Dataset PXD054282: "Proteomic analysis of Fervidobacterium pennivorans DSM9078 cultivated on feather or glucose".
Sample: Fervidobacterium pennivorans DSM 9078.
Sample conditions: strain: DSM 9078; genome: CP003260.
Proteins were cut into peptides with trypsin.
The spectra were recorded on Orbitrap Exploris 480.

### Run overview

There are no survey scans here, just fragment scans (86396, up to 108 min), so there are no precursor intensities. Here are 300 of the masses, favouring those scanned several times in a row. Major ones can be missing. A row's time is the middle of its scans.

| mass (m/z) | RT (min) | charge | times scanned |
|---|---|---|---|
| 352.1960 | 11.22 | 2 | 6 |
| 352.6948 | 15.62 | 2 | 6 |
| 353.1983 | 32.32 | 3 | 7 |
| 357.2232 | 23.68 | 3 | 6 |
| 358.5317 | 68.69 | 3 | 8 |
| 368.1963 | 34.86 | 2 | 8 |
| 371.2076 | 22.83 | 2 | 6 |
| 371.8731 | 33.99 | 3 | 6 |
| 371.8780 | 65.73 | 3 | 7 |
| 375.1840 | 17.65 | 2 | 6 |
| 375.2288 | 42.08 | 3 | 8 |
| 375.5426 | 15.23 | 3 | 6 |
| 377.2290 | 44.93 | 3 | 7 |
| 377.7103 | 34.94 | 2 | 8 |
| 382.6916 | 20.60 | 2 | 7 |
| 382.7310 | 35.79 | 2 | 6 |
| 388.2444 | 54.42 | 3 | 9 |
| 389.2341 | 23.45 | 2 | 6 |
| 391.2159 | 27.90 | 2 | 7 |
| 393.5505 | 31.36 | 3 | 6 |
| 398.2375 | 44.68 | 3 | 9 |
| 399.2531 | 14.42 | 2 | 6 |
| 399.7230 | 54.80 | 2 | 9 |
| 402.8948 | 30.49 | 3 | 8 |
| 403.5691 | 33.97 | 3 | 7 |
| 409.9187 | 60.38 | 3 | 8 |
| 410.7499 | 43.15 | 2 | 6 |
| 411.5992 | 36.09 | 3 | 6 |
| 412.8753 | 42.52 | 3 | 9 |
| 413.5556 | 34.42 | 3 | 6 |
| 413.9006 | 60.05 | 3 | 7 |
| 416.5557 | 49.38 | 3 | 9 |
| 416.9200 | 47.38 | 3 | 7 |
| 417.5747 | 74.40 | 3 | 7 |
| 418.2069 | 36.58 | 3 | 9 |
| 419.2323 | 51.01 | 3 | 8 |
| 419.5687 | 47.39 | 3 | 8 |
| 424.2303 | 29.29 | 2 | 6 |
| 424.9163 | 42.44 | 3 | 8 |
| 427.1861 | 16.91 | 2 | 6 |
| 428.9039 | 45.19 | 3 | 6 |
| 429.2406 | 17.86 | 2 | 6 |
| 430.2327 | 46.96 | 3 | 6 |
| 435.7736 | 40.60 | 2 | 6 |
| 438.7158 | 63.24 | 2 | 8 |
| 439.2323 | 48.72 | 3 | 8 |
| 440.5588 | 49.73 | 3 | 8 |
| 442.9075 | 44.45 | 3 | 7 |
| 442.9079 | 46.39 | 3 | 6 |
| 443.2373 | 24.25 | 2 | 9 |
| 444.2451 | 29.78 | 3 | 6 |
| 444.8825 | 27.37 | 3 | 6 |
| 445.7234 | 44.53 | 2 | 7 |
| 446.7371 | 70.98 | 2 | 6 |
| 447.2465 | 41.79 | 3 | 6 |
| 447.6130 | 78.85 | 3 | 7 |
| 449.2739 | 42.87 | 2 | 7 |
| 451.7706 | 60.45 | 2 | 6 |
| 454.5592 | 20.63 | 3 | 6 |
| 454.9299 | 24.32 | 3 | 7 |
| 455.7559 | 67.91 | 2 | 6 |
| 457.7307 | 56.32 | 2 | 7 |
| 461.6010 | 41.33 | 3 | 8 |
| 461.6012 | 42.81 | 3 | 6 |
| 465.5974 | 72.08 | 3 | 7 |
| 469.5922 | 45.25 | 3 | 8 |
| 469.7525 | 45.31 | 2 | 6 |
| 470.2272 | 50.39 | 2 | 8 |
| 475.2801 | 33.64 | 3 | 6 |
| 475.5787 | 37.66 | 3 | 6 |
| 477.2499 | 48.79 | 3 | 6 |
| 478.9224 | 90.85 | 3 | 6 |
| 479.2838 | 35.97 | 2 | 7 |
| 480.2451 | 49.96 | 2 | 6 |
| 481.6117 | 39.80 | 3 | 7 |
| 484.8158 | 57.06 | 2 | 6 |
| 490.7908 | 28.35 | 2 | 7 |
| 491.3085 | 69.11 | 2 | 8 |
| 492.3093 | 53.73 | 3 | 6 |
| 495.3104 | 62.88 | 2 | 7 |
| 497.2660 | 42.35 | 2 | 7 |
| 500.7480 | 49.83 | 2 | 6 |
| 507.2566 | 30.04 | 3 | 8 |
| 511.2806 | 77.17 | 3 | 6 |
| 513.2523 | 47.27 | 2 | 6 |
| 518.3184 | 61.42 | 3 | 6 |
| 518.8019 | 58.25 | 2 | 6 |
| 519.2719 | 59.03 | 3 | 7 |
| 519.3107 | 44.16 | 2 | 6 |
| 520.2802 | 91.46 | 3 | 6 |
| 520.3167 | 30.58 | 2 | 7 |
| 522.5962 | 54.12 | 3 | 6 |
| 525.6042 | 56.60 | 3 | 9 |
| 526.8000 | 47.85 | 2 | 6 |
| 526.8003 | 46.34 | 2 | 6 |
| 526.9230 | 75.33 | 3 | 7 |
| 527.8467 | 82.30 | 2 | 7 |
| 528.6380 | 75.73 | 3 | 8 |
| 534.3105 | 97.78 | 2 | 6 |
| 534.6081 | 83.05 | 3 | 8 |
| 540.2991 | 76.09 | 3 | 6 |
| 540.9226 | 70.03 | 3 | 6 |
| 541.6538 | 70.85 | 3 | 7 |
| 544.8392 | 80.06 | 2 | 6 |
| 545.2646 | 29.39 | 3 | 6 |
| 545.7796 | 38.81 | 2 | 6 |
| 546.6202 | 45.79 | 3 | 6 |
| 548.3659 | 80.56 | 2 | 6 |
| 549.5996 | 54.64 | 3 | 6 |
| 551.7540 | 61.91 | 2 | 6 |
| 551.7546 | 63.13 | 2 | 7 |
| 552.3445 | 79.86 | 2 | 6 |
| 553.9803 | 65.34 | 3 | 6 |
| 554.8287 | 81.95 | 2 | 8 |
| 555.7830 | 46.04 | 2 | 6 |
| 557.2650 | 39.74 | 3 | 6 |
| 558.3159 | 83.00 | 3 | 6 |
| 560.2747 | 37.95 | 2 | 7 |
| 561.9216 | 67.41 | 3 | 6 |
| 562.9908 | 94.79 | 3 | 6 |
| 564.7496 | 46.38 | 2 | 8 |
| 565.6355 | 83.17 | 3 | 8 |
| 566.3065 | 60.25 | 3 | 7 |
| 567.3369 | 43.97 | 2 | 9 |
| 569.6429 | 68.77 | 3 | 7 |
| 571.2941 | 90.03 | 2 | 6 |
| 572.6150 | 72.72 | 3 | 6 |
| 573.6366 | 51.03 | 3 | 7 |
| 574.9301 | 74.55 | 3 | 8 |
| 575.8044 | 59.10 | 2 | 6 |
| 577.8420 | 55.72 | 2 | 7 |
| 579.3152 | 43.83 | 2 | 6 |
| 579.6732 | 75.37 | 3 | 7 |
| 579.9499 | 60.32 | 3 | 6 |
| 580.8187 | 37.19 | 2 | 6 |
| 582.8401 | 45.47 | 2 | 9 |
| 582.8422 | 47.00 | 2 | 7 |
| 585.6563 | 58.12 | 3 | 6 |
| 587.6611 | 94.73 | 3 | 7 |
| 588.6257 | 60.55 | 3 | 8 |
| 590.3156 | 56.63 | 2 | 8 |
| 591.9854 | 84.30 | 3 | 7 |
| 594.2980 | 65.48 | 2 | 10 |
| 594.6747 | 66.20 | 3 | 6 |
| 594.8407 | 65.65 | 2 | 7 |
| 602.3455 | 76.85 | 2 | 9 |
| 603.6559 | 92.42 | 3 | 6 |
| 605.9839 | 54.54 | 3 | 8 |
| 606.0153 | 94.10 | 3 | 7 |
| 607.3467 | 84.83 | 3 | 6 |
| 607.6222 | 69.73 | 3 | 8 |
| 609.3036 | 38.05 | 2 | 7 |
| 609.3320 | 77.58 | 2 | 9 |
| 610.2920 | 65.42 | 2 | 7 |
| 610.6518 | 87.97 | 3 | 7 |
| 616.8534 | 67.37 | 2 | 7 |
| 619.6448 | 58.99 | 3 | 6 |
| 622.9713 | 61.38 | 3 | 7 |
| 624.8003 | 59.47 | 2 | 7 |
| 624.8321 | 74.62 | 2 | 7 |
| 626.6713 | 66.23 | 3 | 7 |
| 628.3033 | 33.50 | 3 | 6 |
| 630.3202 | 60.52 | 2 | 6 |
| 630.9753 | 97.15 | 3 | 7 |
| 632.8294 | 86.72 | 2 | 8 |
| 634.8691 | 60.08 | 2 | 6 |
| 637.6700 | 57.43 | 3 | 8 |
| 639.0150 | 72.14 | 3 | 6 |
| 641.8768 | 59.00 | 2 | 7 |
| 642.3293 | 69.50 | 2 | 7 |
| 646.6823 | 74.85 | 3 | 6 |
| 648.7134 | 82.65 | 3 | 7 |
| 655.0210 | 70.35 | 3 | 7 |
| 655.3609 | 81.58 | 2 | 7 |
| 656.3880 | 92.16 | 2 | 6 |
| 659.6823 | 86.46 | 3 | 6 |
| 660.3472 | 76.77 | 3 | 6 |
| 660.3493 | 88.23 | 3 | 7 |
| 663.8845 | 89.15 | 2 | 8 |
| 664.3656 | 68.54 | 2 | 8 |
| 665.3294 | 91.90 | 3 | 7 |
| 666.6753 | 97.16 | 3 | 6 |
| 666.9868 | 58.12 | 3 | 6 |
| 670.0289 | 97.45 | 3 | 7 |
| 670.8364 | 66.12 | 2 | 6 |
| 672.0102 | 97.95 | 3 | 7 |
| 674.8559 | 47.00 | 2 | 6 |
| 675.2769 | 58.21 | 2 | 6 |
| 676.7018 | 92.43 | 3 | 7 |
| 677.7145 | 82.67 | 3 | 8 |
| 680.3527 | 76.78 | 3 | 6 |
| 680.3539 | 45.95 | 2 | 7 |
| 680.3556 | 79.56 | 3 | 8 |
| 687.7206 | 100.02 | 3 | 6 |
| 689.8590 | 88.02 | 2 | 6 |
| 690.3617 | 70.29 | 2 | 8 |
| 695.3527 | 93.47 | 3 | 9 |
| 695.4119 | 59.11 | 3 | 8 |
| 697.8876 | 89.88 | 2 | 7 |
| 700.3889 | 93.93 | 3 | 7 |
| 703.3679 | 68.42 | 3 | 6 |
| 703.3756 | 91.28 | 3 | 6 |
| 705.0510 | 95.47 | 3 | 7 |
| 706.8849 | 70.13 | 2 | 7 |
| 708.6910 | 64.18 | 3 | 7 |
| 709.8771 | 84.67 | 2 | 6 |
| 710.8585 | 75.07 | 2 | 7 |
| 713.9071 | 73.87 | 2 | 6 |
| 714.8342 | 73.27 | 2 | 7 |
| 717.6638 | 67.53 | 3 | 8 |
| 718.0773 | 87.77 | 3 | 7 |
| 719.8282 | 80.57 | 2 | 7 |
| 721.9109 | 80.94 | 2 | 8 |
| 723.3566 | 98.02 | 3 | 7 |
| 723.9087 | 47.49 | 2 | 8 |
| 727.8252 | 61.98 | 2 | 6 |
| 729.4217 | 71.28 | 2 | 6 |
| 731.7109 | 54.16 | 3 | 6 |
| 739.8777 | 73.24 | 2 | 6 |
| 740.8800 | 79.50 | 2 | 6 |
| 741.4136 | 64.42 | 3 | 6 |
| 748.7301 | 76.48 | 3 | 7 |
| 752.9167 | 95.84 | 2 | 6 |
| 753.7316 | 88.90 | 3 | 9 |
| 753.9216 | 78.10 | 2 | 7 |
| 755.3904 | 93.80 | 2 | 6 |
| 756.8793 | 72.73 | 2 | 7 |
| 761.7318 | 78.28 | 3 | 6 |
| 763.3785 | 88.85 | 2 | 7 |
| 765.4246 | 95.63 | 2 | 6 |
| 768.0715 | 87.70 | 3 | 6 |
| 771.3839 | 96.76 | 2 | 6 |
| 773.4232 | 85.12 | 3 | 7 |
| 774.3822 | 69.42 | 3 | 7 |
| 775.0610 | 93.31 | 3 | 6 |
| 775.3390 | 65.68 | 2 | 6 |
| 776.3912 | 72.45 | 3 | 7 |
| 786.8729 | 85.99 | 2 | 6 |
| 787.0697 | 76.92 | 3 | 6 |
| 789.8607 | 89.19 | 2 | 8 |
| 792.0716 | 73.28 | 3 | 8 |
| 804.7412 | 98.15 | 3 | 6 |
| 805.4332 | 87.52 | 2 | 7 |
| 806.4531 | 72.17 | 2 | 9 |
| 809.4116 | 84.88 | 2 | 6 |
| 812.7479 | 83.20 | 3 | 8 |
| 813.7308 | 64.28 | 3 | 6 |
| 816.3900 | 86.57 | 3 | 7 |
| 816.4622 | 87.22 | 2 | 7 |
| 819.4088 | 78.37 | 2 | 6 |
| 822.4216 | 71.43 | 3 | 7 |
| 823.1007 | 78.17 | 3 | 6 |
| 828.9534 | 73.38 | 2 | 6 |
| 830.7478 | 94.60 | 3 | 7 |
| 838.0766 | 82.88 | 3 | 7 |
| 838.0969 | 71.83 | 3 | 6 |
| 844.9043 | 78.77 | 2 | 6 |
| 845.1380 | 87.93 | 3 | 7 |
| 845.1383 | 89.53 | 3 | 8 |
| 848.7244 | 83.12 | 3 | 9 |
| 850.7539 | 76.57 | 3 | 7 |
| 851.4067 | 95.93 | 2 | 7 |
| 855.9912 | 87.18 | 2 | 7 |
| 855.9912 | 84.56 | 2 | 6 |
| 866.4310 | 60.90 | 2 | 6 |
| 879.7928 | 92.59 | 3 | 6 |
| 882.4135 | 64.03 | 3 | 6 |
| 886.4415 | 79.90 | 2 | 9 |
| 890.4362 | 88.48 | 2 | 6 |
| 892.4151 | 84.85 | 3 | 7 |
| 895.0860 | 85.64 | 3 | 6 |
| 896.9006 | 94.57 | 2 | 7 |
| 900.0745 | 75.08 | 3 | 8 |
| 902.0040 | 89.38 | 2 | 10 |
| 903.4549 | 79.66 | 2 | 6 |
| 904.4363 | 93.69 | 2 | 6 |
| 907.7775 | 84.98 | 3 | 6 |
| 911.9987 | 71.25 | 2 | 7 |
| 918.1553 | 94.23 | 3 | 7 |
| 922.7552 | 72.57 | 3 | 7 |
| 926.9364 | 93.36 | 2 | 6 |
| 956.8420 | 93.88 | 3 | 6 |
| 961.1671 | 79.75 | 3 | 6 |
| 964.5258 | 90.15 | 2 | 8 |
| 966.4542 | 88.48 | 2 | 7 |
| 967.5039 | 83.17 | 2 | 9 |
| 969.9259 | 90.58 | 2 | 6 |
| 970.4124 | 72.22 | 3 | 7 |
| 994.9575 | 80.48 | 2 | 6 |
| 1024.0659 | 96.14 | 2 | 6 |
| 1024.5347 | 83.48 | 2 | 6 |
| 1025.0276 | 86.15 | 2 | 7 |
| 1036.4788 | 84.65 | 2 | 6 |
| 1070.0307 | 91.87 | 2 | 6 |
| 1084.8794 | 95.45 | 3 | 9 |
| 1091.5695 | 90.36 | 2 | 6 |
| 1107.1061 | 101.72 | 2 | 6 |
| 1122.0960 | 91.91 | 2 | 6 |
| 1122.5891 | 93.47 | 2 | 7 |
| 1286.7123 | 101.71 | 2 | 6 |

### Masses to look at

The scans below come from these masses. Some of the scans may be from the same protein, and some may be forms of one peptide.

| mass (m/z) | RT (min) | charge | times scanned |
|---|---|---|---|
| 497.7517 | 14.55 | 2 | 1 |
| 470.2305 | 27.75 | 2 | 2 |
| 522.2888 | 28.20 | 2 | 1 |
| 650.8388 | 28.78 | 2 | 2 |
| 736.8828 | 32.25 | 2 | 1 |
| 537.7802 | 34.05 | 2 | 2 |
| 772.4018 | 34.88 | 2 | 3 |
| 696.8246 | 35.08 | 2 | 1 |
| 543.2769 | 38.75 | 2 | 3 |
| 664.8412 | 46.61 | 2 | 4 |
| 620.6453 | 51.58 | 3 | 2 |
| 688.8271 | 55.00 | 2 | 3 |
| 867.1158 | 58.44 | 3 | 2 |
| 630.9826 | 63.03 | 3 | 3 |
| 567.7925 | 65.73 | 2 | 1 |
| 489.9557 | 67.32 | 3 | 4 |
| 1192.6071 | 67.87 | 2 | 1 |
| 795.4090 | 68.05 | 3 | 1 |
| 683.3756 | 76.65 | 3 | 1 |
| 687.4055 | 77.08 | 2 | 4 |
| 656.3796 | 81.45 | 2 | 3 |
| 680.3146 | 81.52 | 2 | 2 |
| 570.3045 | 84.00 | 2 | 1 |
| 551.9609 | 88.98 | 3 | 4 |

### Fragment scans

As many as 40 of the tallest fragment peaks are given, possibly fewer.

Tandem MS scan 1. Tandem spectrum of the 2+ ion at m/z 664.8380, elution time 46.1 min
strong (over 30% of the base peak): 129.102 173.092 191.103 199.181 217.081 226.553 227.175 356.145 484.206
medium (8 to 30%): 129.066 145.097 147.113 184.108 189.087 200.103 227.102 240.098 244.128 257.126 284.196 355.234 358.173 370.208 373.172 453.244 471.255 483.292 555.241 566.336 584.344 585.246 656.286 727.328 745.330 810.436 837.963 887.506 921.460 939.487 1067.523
Best candidate: LIGAQTPEEQATA - near certain
Ions assigned: y2 (191.103); a2 (199.181); y2-H2O (173.092); int PEEQ (484.206); b2 (227.175); int PEE (356.145); y7-H2O (727.328); b6 (584.344); b8 (810.436); b3 (284.196); int PE (227.102); int PEEQA (555.241); b6-H2O (566.336); b10 (1067.523); b9 (939.487); int GAQ (257.126); b5 (483.292); int GA (129.066); int PEEQAT (656.286); y7 (745.330); y3-H2O (244.128); y4-NH3 (373.172); int GAQT (358.173); int IGAQ (370.208); b4 (355.234); int AQ (200.103); b9-H2O (921.460)

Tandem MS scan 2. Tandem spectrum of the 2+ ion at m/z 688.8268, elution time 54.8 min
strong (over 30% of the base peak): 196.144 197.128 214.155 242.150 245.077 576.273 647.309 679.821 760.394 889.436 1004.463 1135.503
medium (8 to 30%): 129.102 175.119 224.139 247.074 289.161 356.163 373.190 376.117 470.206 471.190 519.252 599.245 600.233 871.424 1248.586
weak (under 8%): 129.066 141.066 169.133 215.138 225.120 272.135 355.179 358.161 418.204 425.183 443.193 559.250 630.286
Best candidate: QLMDELAGTENR - near certain
Ions assigned: y10 (1135.503); y6 (647.309); a2 (214.155); y5 (576.273); y9 (1004.463); y7 (760.394); y8 (889.436); prec-H2O++ (679.821); b2 (242.150); int DE (245.077); b2-H2O (224.139); b4-NH3 (471.190); y2 (289.161); int MD (247.074); int MDE (376.117); b4-H2O (470.206); b3-NH3 (356.163); y1 (175.119); b5-NH3 (600.233); y11 (1248.586); b3 (373.190); b5-H2O (599.245); y4 (519.252); y8-H2O (871.424); int AG (129.066); b2-NH3 (225.120); int DEL (358.161); y3 (418.204); y2-NH3 (272.135); b3-H2O (355.179); y6-NH3 (630.286); y5-NH3 (559.250)

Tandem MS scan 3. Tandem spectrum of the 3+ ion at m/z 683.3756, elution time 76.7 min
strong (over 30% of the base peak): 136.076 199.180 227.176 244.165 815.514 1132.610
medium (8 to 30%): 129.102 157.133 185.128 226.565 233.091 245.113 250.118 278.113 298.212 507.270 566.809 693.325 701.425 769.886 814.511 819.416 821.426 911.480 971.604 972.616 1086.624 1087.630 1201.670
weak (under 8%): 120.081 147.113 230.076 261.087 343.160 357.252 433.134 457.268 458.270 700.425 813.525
Best candidate: LLAIVENYPTLKADANFR - very likely
Ions assigned: imm(Y) (136.076); y10 (1132.610); a2 (199.180); b2 (227.176); b3 (298.212); y14++ (819.416); int NY (278.113); y10++ (566.809); y13++ (769.886); y16++ (911.480); int LA-CO (157.133); int NY-CO (250.118); y6 (693.325); int LA (185.128); y7 (821.426); y4 (507.270); int VEN (343.160); imm(F) (120.081)

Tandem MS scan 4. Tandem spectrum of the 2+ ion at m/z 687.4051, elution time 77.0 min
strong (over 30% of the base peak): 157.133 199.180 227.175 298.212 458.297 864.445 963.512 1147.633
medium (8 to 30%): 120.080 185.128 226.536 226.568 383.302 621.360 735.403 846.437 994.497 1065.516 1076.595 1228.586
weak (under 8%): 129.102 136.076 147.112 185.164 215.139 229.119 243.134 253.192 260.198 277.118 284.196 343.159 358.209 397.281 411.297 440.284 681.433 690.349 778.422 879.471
Relative to scan 3, this peptide measures about 674.31 Da lighter. Shared peaks include scan 3's b2 and b3. Shifted by that mass: scan 3's y7 to 147.112 (y1 here), y10 to 458.297 (y4 here).
Best candidate: LLAIVENYPTLK - near certain
Ions assigned: a2 (199.180); b2 (227.175); b3 (298.212); y8 (963.512); y4 (458.297); y10 (1147.633); int LA-CO (157.133); y7 (864.445); int LA (185.128); y9 (1076.595); y6 (735.403); y5 (621.360); a4 (383.302); y7-H2O (846.437); y1-H2O (129.102); y4-H2O (440.284); imm(Y) (136.076); y2 (260.198); b4 (411.297); y1 (147.112); int TL (215.139); int LAIV (397.281); int VEN (343.159); int AIV (284.196); int VE (229.119)

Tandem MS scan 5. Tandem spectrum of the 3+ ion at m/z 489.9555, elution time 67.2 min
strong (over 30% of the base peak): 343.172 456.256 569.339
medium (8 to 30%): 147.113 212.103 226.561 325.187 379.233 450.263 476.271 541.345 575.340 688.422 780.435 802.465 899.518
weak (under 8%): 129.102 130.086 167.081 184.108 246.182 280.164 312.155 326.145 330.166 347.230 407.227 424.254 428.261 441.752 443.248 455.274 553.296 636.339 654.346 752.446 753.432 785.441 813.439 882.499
Best candidate: RADLIPNLVETVK - near certain
Ions assigned: b4 (456.256); b3 (343.172); b5 (569.339); int PN (212.103); a5 (541.345); y8 (899.518); y7 (802.465); y8++ (450.263); y5 (575.340); y6 (688.422); y4 (476.271); b6-NH3++ (325.187); b7 (780.435); y1 (147.113); y3 (347.230); y8-NH3++ (441.752); y1-NH3 (130.086); y1-H2O (129.102); y8-NH3 (882.499); int PN-CO (184.108); a4 (428.261); int VET-H2O (312.155); y7-NH3 (785.441); y2 (246.182); int PNLV (424.254); int VET (330.166); int PNLVE (553.296); int PNLVET (654.346); int LVET (443.248); b3-NH3 (326.145)

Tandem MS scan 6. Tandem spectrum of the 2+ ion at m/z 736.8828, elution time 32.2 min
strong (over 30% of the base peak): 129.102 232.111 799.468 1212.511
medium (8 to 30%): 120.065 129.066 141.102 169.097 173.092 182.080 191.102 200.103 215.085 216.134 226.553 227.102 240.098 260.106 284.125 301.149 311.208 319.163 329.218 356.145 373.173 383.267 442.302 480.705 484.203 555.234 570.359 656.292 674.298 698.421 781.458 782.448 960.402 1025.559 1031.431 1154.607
Best candidate: SKLIGAQTPEEQAT - near certain
Ions assigned: b8 (799.468); int PEEQ (484.203); b4 (442.302); int PEE (356.145); b11 (1154.607); y1 (120.065); b2 (216.134); y6 (674.298); y2 (191.102); y2-H2O (173.092); b10 (1025.559); b3 (329.218); b6 (570.359); b3-H2O (311.208); b7 (698.421); y6-H2O (656.292); y3-H2O (301.149); b8-H2O (781.458); y3 (319.163)

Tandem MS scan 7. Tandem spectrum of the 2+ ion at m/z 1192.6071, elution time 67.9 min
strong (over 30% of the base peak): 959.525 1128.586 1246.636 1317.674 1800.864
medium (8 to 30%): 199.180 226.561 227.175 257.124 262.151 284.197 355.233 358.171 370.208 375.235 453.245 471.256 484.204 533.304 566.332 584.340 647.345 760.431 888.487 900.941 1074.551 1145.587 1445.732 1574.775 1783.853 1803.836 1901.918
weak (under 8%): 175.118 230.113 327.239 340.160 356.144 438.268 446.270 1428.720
Relative to scan 1, the neutral mass is about 1055.54 Da heavier. Recurring here: that scan's b2, b3, b4 and b6. Moved by the same mass: that scan's y2 to 1246.636 (y12 here), y7 to 1800.864 (y17 here).
Best candidate: LIGAQTPEEQATADAQLNSALSR - near certain
Ions assigned: y17 (1800.864); y12 (1246.636); y13 (1317.674); y9 (959.525); y11 (1145.587); y10 (1074.551); y14 (1445.732); y6 (647.345); y18 (1901.918); y7 (760.431); a2 (199.180); y17++ (900.941); int GAQ (257.124); y8 (888.487); y15 (1574.775); y2 (262.151); b3 (284.197); int IGAQ (370.208); b6 (584.340); b6-H2O (566.332); y5 (533.304); int GAQT (358.171); b2 (227.175); y17-NH3 (1783.853); b4 (355.233); int PEEQ (484.204); y3 (375.235); y1 (175.118); int PEE (356.144); y4 (446.270); a4 (327.239); int QT (230.113)

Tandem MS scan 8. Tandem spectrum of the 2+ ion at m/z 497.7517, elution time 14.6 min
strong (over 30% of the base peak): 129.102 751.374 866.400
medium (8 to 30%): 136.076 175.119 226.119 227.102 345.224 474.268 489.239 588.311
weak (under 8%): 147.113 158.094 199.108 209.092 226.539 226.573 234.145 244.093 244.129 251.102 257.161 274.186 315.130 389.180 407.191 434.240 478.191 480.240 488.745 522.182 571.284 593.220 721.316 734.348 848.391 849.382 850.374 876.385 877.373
Best candidate: KDYNEAVR - near certain
Ions assigned: y7 (866.400); y6 (751.374); y5 (588.311); y1 (175.119); prec-NH3++ (489.239); y4 (474.268); y3 (345.224); imm(Y) (136.076); b2-H2O (226.119); b2-NH3 (227.102); b2 (244.129); y7-NH3 (849.382); y5-NH3 (571.284); y1-NH3 (158.094); int NEA (315.130); y2 (274.186); y6-NH3 (734.348); b3 (407.191); prec-H2O++ (488.745); y2-NH3 (257.161); int NE (244.093); y7-H2O (848.391); int YNEA (478.191); b3-H2O (389.180); b6 (721.316); int DYNE (522.182)

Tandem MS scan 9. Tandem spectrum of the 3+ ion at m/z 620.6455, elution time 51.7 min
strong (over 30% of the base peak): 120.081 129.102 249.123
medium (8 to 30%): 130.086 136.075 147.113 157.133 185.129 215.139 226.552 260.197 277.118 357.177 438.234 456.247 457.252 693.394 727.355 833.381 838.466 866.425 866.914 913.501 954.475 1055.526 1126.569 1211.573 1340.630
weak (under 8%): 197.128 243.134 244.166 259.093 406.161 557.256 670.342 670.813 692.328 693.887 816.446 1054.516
Best candidate: KDYNEAVREYNAFIK - likely
Ions assigned: imm(F) (120.081); y1-H2O (129.102); y1 (147.113); y1-NH3 (130.086); imm(Y) (136.075); y2 (260.197); y14++ (866.425); y11++ (670.342)

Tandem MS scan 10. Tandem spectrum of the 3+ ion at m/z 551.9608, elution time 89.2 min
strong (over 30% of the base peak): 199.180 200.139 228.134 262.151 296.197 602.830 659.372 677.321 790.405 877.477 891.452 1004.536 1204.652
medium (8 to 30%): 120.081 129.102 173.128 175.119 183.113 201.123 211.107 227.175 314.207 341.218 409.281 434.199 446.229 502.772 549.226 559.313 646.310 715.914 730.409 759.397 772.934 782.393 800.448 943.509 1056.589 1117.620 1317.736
Best candidate: RFPNMLIANAFGFR - very likely
Ions assigned: imm(F) (120.081); b5 (646.310); b6 (759.397); y7 (782.393); y1 (175.119); b8 (943.509)

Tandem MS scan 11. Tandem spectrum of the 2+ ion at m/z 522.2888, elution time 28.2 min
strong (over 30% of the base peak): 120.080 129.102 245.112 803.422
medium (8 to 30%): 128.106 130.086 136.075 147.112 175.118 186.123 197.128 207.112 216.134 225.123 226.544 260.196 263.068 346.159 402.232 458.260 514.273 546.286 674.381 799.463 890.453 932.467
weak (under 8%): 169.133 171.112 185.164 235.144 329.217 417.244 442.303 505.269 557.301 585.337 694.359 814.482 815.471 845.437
Relative to scan 6, the neutral mass is about 429.19 Da lighter. The peaks in common include that scan's b2, b3, b4 and b8. Moved by the same mass: that scan's y6 to 245.112 (y2 here).
Best candidate: SKLIGAQTPE - near certain
Ions assigned: y2 (245.112); b2 (216.134); b8 (799.463); y3 (346.159); b3 (329.217); b4 (442.303)

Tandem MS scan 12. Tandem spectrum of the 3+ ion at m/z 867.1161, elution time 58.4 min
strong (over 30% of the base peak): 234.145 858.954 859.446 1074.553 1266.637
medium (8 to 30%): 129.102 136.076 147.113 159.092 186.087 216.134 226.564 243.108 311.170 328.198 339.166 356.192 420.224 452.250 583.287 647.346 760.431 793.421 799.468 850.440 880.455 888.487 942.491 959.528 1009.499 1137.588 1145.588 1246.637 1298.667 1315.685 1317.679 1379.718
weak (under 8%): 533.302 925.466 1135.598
Relative to scan 7, this peptide measures about 215.13 Da heavier. Recurring here: scan 7's y6, y7, y8, y9, y10, y11, y12 and y13. Moved by the same mass: scan 7's b6 to 799.468 (b8 here).
Best candidate: SKLIGAQTPEEQATADAQLNSALSR - very likely
Ions assigned: y10 (1074.553); y6 (647.346); y7 (760.431); b11-NH3 (1137.588); y9 (959.528); y11 (1145.588); y8 (888.487); int QLN (356.192); y12 (1246.637); b2 (216.134); b8 (799.468); y13 (1317.679); y9-NH3 (942.491); y5 (533.302)

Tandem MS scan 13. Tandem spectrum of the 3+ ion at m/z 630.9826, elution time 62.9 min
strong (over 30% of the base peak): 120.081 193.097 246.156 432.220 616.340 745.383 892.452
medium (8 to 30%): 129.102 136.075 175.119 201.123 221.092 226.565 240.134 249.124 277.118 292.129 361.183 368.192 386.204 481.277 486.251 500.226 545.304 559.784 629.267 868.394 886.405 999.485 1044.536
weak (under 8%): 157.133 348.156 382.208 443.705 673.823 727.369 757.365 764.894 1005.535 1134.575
Best candidate: GYAAHEKEIFEAIADAR - near certain
Ions assigned: y2 (246.156); imm(F) (120.081); y6 (616.340); a2 (193.097); y7 (745.383); y8 (892.452); y4 (432.220); y5 (545.304); b2 (221.092); imm(Y) (136.075); b3 (292.129); b8 (886.405); b8-H2O (868.394); int FE (277.118); b9 (999.485); y1 (175.119); b6 (629.267); int FE-CO (249.124); y3 (361.183); b5 (500.226); b7 (757.365); y9 (1005.535); b8++ (443.705); y7-H2O (727.369); y10 (1134.575); int FEA (348.156); b12++ (673.823); y13++ (764.894)

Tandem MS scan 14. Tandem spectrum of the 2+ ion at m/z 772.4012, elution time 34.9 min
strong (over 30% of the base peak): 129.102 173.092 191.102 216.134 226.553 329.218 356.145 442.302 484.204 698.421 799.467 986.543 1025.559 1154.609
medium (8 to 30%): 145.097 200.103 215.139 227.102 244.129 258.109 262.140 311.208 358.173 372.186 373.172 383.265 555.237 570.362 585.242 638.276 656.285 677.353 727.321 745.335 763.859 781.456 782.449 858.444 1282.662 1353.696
Relative to scan 6, the neutral mass is about 71.04 Da heavier. Recurring here: that scan's b2, b3, b4, b6, b7, b8, b10 and b11. Moved by the same mass: that scan's y1 to 191.102 (y2 here), y2 to 262.140 (y3 here), y6 to 745.335 (y7 here).
Best candidate: SKLIGAQTPEEQATA - near certain
Ions assigned: y2 (191.102); b8 (799.467); y2-H2O (173.092); b2 (216.134); int PEEQ (484.204); b4 (442.302); b11 (1154.609); int PEE (356.145); b10 (1025.559); b3 (329.218); b7 (698.421); y7 (745.335); int PE (227.102); int PEEQA (555.237); b8-H2O (781.456); b13 (1353.696); b3-H2O (311.208); b12 (1282.662); y7-H2O (727.321); y3-H2O (244.129); b6 (570.362); y4-NH3 (373.172); int AQ (200.103); int PEEQAT (656.285); y4-H2O (372.186); int EQ (258.109); int GAQT (358.173); y3 (262.140); b13++ (677.353)

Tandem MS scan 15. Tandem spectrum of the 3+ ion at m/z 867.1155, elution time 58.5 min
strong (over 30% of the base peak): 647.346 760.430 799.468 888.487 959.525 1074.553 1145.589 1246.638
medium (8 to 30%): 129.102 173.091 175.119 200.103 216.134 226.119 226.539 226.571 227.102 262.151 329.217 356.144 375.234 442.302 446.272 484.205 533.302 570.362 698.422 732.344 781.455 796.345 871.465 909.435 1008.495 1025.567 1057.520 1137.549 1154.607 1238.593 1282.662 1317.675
The same precursor as scan 12 and at about the same time. The peaks in common include that scan's y6, y7, y8, y9, y10, y11, y12 and y13.
Best candidate: SKLIGAQTPEEQATADAQLNSALSR - near certain
Ions assigned: y10 (1074.553); y6 (647.346); y7 (760.430); y8 (888.487); y11 (1145.589); y9 (959.525); y12 (1246.638); b8 (799.468); b11 (1154.607); b4 (442.302); y13 (1317.675); y2 (262.151); y5 (533.302); b2 (216.134); int PEE (356.144); b7 (698.422); b3 (329.217); b10 (1025.567); int PEEQ (484.205); b8-H2O (781.455); y1 (175.119); int AQ (200.103); y4 (446.272); b12 (1282.662); y3 (375.234); int PE (227.102); y8-NH3 (871.465); y10-NH3 (1057.520); b6 (570.362); int AT (173.091)

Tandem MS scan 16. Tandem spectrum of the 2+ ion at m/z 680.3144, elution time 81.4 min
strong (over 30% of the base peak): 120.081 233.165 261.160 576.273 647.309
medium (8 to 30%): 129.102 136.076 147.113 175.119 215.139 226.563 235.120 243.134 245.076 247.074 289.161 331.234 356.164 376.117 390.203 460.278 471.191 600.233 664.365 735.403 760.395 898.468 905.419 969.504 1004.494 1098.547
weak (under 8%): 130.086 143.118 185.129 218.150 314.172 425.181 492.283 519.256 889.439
Compared with scan 2, this peptide measures about 17.02 Da lighter. The peaks in common include scan 2's y1, y2, y4, y5, y6, y7 and y8. Moved by the same mass: that scan's b3 to 356.164.
Best candidate: (pyro)-QLMDELAGTENR - near certain
Ions assigned: y6 (647.309); y5 (576.273); y7 (760.395); b4 (471.191); b3 (356.164); int MDE (376.117); b5 (600.233); y1 (175.119); y2 (289.161); y8 (889.439); int ELA (314.172); y4 (519.256)
Likely interfering peptide: FLEAYAGFELAK, charge 2, m/z 679.85; its peaks: y1 (147.113); y2 (218.150); b2 (261.160); y3 (331.234); b3 (390.203); y4 (460.278); y6 (664.365); y7 (735.403); y8 (898.468); y9 (969.504); y10 (1098.547)

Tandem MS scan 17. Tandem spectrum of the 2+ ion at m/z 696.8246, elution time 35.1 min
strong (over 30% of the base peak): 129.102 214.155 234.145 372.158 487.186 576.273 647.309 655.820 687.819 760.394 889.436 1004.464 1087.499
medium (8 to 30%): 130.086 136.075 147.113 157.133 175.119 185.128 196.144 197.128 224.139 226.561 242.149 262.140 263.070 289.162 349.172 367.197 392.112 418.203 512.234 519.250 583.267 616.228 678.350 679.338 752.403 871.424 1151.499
Against scan 2, this peptide measures about 16.00 Da heavier. Shared peaks include scan 2's y2, y3, y4, y5, y6, y7, y8 and y9. Shifted by that mass: that scan's y10 to 1151.499.
Best candidate: QLM(ox)DELAGTENR - near certain
Ions assigned: y6 (647.309); y5 (576.273); y7 (760.394); y9 (1004.464); b3-NH3 (372.158); y10-CH4SO (1087.499); prec-H2O++ (687.819); a2 (214.155); b4-NH3 (487.186); y8 (889.436); y10 (1151.499); y2 (289.162); b2-H2O (224.139); b5-NH3 (616.228); y1 (175.119); int M(ox)D (263.070); int M(ox)DE (392.112); int LA (185.128); b2 (242.149); y4 (519.250); int LA-CO (157.133); y3 (418.203); y8-H2O (871.424)

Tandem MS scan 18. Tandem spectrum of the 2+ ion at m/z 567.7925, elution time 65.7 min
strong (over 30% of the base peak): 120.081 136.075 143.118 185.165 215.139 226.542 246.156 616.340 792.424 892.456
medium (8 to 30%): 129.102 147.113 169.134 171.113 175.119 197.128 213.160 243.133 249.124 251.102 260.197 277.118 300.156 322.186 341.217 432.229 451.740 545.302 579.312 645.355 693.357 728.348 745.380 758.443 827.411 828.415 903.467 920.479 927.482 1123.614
Relative to scan 13, the neutral mass is about 756.36 Da lighter. The peaks in common include that scan's y1, y2, y5, y6, y7 and y8. Moved by the same mass: scan 13's b9 to 243.133 (b2 here).
Best candidate: EIFEAIADAR - near certain
Ions assigned: imm(F) (120.081); a2 (215.139); y2 (246.156); y8 (892.456); y6 (616.340); y7-NH3 (728.348); y7 (745.380); y1 (175.119); y6-NH3++ (300.156); b2 (243.133); y5 (545.302)

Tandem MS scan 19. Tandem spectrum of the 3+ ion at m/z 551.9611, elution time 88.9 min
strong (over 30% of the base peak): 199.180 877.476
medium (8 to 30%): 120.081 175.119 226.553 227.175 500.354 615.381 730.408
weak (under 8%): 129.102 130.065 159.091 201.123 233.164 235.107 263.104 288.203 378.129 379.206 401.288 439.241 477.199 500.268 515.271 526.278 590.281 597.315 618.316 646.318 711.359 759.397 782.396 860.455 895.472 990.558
Same precursor as scan 10 and at about the same time. The peaks in common include scan 10's b5, b6, y1 and y7.
Best candidate: RFPNMLIANAFGFR - very likely
Ions assigned: imm(F) (120.081); y1 (175.119); b5 (646.318); y7 (782.396); b4 (515.271); b6 (759.397); y8 (895.472); y6 (711.359); y5 (597.315); y4 (526.278); a5 (618.316); y3 (379.206)

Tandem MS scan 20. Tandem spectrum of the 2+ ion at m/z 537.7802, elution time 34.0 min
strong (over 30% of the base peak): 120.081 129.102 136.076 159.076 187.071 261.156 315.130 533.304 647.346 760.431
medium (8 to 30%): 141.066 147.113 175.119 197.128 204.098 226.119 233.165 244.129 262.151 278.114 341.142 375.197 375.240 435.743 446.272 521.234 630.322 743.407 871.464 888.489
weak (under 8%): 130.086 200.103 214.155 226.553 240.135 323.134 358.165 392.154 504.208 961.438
Against scan 7, the neutral mass is about 1309.65 Da lighter. Recurring here: scan 7's y1, y2, y4, y5, y6, y7 and y8.
Best candidate: DAQLNSALSR - near certain
Ions assigned: y6 (647.346); y7 (760.431); a2 (159.076); b2 (187.071); b3 (315.130); y5 (533.304); y8 (888.489); y1 (175.119); y8-H2O++ (435.743); y8-NH3 (871.464); y2 (262.151); y4 (446.272); y6-NH3 (630.322); y7-NH3 (743.407); int AQ (200.103)

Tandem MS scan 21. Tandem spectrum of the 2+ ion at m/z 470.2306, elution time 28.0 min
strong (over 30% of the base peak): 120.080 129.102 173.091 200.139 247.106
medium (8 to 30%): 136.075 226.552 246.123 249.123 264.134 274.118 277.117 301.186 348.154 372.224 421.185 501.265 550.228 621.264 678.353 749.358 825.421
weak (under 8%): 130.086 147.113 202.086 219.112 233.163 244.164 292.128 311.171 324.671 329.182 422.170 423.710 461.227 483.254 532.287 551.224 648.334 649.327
Best candidate: QYFEAKPG - near certain
Ions assigned: imm(F) (120.080); y2 (173.091); int AK (200.139); imm(Y) (136.075); b2-H2O (274.118); a2 (264.134); int FE (277.117); b4-H2O (550.228); y3 (301.186); y4 (372.224); y5 (501.265); int FEA (348.154); int FE-CO (249.123); b5-H2O (621.264); b6-H2O (749.358); b3-H2O (421.185); y6 (648.334); y5-H2O (483.254); prec-H2O++ (461.227); y6++ (324.671); b3-NH3 (422.170); int EAK-H2O (311.171); int EAK (329.182); b2 (292.128); b7-H2O++ (423.710)

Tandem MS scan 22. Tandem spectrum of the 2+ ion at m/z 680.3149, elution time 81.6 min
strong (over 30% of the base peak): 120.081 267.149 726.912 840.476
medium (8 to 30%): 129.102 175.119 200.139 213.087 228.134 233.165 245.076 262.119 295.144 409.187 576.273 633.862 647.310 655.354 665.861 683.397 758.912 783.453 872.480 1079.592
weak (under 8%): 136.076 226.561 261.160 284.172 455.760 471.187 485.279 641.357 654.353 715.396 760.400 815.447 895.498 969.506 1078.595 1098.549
The same precursor as scan 16 and at about the same time. Recurring here: scan 16's b4, y1, y5, y6 and y7.
Best candidate: (pyro)-QLMDELAGTENR - very likely
Ions assigned: y1 (175.119); y6 (647.310); y5 (576.273); y7 (760.400); b4 (471.187)

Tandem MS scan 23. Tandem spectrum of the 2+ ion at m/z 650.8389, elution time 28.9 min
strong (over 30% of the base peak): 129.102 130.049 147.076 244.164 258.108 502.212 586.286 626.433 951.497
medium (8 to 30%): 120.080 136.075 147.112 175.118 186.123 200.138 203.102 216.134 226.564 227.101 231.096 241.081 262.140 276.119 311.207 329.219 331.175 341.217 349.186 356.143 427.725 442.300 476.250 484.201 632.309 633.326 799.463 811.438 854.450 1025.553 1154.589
Compared with scan 6, this peptide measures about 172.09 Da lighter. Recurring here: scan 6's b2, b3, b4, b8, b10 and b11. Moved by the same mass: scan 6's y3 to 147.076 (y1 here), y6 to 502.212 (y4 here).
Best candidate: SKLIGAQTPEEQ - near certain
Ions assigned: y1 (147.076); y4 (502.212); y2-H2O (258.108); y1-NH3 (130.049); b8 (799.463); int PEE (356.143); b2 (216.134); b3 (329.219); y4-H2O (484.201); b11 (1154.589); b4 (442.300); b10 (1025.553); y2 (276.119); b3-H2O (311.207)

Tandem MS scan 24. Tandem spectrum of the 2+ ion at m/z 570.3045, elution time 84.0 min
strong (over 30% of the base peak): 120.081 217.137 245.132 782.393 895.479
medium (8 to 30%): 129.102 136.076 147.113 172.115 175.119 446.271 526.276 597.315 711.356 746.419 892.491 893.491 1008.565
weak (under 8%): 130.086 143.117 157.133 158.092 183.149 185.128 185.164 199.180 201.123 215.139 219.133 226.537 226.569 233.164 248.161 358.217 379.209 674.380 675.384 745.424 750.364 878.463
Against scan 10, the neutral mass is about 514.27 Da lighter. Shared peaks include scan 10's y1 and y7. Moved by the same mass: that scan's b6 to 245.132 (b2 here).
Best candidate: MLIANAFGFR - near certain
Ions assigned: a2 (217.137); y7 (782.393); y8 (895.479); imm(F) (120.081); b2 (245.132); y6 (711.356); y1 (175.119); y4 (526.276); y9 (1008.565); y5 (597.315); y3 (379.209); int IA-CO (157.133); int IA (185.128); b3 (358.217); y1-NH3 (158.092)

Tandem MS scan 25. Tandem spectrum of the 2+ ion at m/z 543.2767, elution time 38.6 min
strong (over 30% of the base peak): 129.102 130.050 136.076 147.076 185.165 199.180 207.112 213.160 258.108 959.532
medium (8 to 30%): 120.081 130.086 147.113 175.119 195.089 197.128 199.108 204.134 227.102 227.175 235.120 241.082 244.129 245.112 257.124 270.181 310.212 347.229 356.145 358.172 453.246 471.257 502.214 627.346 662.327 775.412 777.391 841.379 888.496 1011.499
Relative to scan 23, this peptide measures about 215.12 Da lighter. Recurring here: scan 23's y1 and y4. Moved by the same mass: that scan's b4 to 227.175 (b2 here).
Best candidate: LIGAQTPEEQ - likely
Ions assigned: y1 (147.076); y1-NH3 (130.050); a2 (199.180); y2-H2O (258.108); y4 (502.214); int PEE (356.145); b2 (227.175); int GAQT (358.172); int GAQ (257.124); y8-H2O (841.379)

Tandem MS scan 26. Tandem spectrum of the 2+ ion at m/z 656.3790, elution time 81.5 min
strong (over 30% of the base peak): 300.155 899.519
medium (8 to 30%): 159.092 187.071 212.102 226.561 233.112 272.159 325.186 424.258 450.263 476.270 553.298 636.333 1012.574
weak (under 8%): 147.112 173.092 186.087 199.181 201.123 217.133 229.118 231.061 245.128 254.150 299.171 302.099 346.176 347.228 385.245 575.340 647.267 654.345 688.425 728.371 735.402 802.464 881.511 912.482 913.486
Relative to scan 5, this peptide measures about 156.10 Da lighter. Shared peaks include that scan's y1, y3, y4, y5, y6, y7, y8 and y8++. Shifted by that mass: that scan's b3 to 187.071 (b2 here), b4 to 300.155 (b3 here).
Best candidate: ADLIPNLVETVK - near certain
Ions assigned: y8 (899.519); b3 (300.155); y8++ (450.263); int IPN (325.186); b2 (187.071); a3 (272.159); int PNLV (424.258); int PN (212.102); y4 (476.270); int PNLVE (553.298); int PNLVET (654.345); y5 (575.340); int TV (201.123); y7 (802.464); y6 (688.425); y1 (147.112); y3 (347.228); y8-H2O (881.511); int DL (229.118)

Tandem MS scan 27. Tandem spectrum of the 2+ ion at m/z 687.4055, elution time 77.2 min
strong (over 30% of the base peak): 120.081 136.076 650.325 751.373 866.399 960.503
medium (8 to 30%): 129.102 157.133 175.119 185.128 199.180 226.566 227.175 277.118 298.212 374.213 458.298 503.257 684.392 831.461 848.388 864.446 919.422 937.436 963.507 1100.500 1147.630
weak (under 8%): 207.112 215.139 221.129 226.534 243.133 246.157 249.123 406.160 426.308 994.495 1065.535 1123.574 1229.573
Same precursor as scan 4 and at about the same time. Shared peaks include that scan's b2, b3, y4, y7, y8 and y10.
Best candidate: LLAIVENYPTLK - very likely
Ions assigned: imm(Y) (136.076); b2 (227.175); a2 (199.180); y8 (963.507); b3 (298.212); y1-H2O (129.102); y4 (458.298); y10 (1147.630); y7 (864.446)

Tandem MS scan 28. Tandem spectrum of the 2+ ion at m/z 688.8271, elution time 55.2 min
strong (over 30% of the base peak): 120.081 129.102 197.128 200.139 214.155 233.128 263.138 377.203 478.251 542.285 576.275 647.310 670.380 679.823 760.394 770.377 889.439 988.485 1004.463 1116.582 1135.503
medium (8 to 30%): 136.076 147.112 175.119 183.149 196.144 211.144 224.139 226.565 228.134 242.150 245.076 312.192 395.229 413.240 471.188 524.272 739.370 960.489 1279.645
The same precursor as scan 2 and at about the same time. Recurring here: that scan's b2, y1, y5, y6, y7, y8, y9 and y10.
Best candidate: QLMDELAGTENR - near certain
Ions assigned: y10 (1135.503); y6 (647.310); a2 (214.155); y5 (576.275); y9 (1004.463); y8 (889.439); y7 (760.394); prec-H2O++ (679.823); b2 (242.150); y1 (175.119); b2-H2O (224.139); b4-NH3 (471.188)

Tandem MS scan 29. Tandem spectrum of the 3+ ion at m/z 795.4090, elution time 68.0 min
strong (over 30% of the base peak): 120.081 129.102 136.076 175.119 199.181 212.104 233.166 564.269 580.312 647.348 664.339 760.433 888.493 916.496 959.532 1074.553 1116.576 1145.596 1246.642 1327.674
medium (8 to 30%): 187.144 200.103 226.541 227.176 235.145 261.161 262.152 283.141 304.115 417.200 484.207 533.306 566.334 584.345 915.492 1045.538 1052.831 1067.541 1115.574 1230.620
Same neutral mass as scan 7, at another charge and at about the same time. Recurring here: scan 7's y5, y6, y7, y8, y9, y10, y11 and y12.
Best candidate: LIGAQTPEEQATADAQLNSALSR - near certain
Ions assigned: y6 (647.348); y7 (760.433); y10 (1074.553); y8 (888.493); y1 (175.119); a2 (199.181); y9 (959.532); y11 (1145.596); y12 (1246.642); b6 (584.345); b2 (227.176); y5 (533.306); y2 (262.152); int PEEQ (484.207); b10 (1067.541); int AQ (200.103); b6-H2O (566.334)

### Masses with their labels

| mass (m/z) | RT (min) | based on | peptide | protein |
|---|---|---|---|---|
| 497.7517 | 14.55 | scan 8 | KDYNEAVR | LemA family protein (H9UES5) |
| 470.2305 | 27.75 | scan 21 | QYFEAKPG | LemA family protein (H9UES5) |
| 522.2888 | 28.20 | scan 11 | SKLIGAQTPE | LemA family protein (H9UES5) |
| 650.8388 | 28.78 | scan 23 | SKLIGAQTPEEQ | LemA family protein (H9UES5) |
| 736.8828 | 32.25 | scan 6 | SKLIGAQTPEEQAT | LemA family protein (H9UES5) |
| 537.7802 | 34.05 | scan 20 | DAQLNSALSR | LemA family protein (H9UES5) |
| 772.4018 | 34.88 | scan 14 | SKLIGAQTPEEQATA | LemA family protein (H9UES5) |
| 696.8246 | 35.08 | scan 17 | QLM(ox)DELAGTENR | LemA family protein (H9UES5) |
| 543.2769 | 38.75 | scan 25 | LIGAQTPEEQ (uncertain) | LemA family protein (H9UES5), if the peptide is right |
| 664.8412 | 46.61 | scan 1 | LIGAQTPEEQATA | LemA family protein (H9UES5) |
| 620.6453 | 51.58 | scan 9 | KDYNEAVREYNAFIK (uncertain) | LemA family protein (H9UES5), if the peptide is right |
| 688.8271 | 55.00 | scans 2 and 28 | QLMDELAGTENR | LemA family protein (H9UES5) |
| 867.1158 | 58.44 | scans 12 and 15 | SKLIGAQTPEEQATADAQLNSALSR | LemA family protein (H9UES5) |
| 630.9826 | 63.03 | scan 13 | GYAAHEKEIFEAIADAR | LemA family protein (H9UES5) |
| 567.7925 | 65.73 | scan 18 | EIFEAIADAR | LemA family protein (H9UES5) |
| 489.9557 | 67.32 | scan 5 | RADLIPNLVETVK | LemA family protein (H9UES5) |
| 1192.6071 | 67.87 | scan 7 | LIGAQTPEEQATADAQLNSALSR | LemA family protein (H9UES5) |
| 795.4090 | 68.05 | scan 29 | LIGAQTPEEQATADAQLNSALSR | LemA family protein (H9UES5) |
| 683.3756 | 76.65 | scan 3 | LLAIVENYPTLKADANFR | LemA family protein (H9UES5) |
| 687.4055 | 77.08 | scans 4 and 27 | LLAIVENYPTLK | LemA family protein (H9UES5) |
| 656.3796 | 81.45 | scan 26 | ADLIPNLVETVK | LemA family protein (H9UES5) |
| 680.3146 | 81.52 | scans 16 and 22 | (pyro)-QLMDELAGTENR | LemA family protein (H9UES5) |
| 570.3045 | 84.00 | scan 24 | MLIANAFGFR | LemA family protein (H9UES5) |
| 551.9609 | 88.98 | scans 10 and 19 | RFPNMLIANAFGFR | LemA family protein (H9UES5) |

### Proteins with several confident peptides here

- Scans 1, 2, 3, 4, 5, 6, 7, 8, 10, 11, 12, 13, 14, 15, 16, 17, 18, 19, 20, 21, 22, 23, 24, 26, 27, 28 and 29: 19 peptides of LemA family protein (Ferpe_1970, H9UES5). These scans cover residues 52-136, 142-149, 157-170 and 173-180 of its 189 residues. Scans 9 and 25 may belong here too.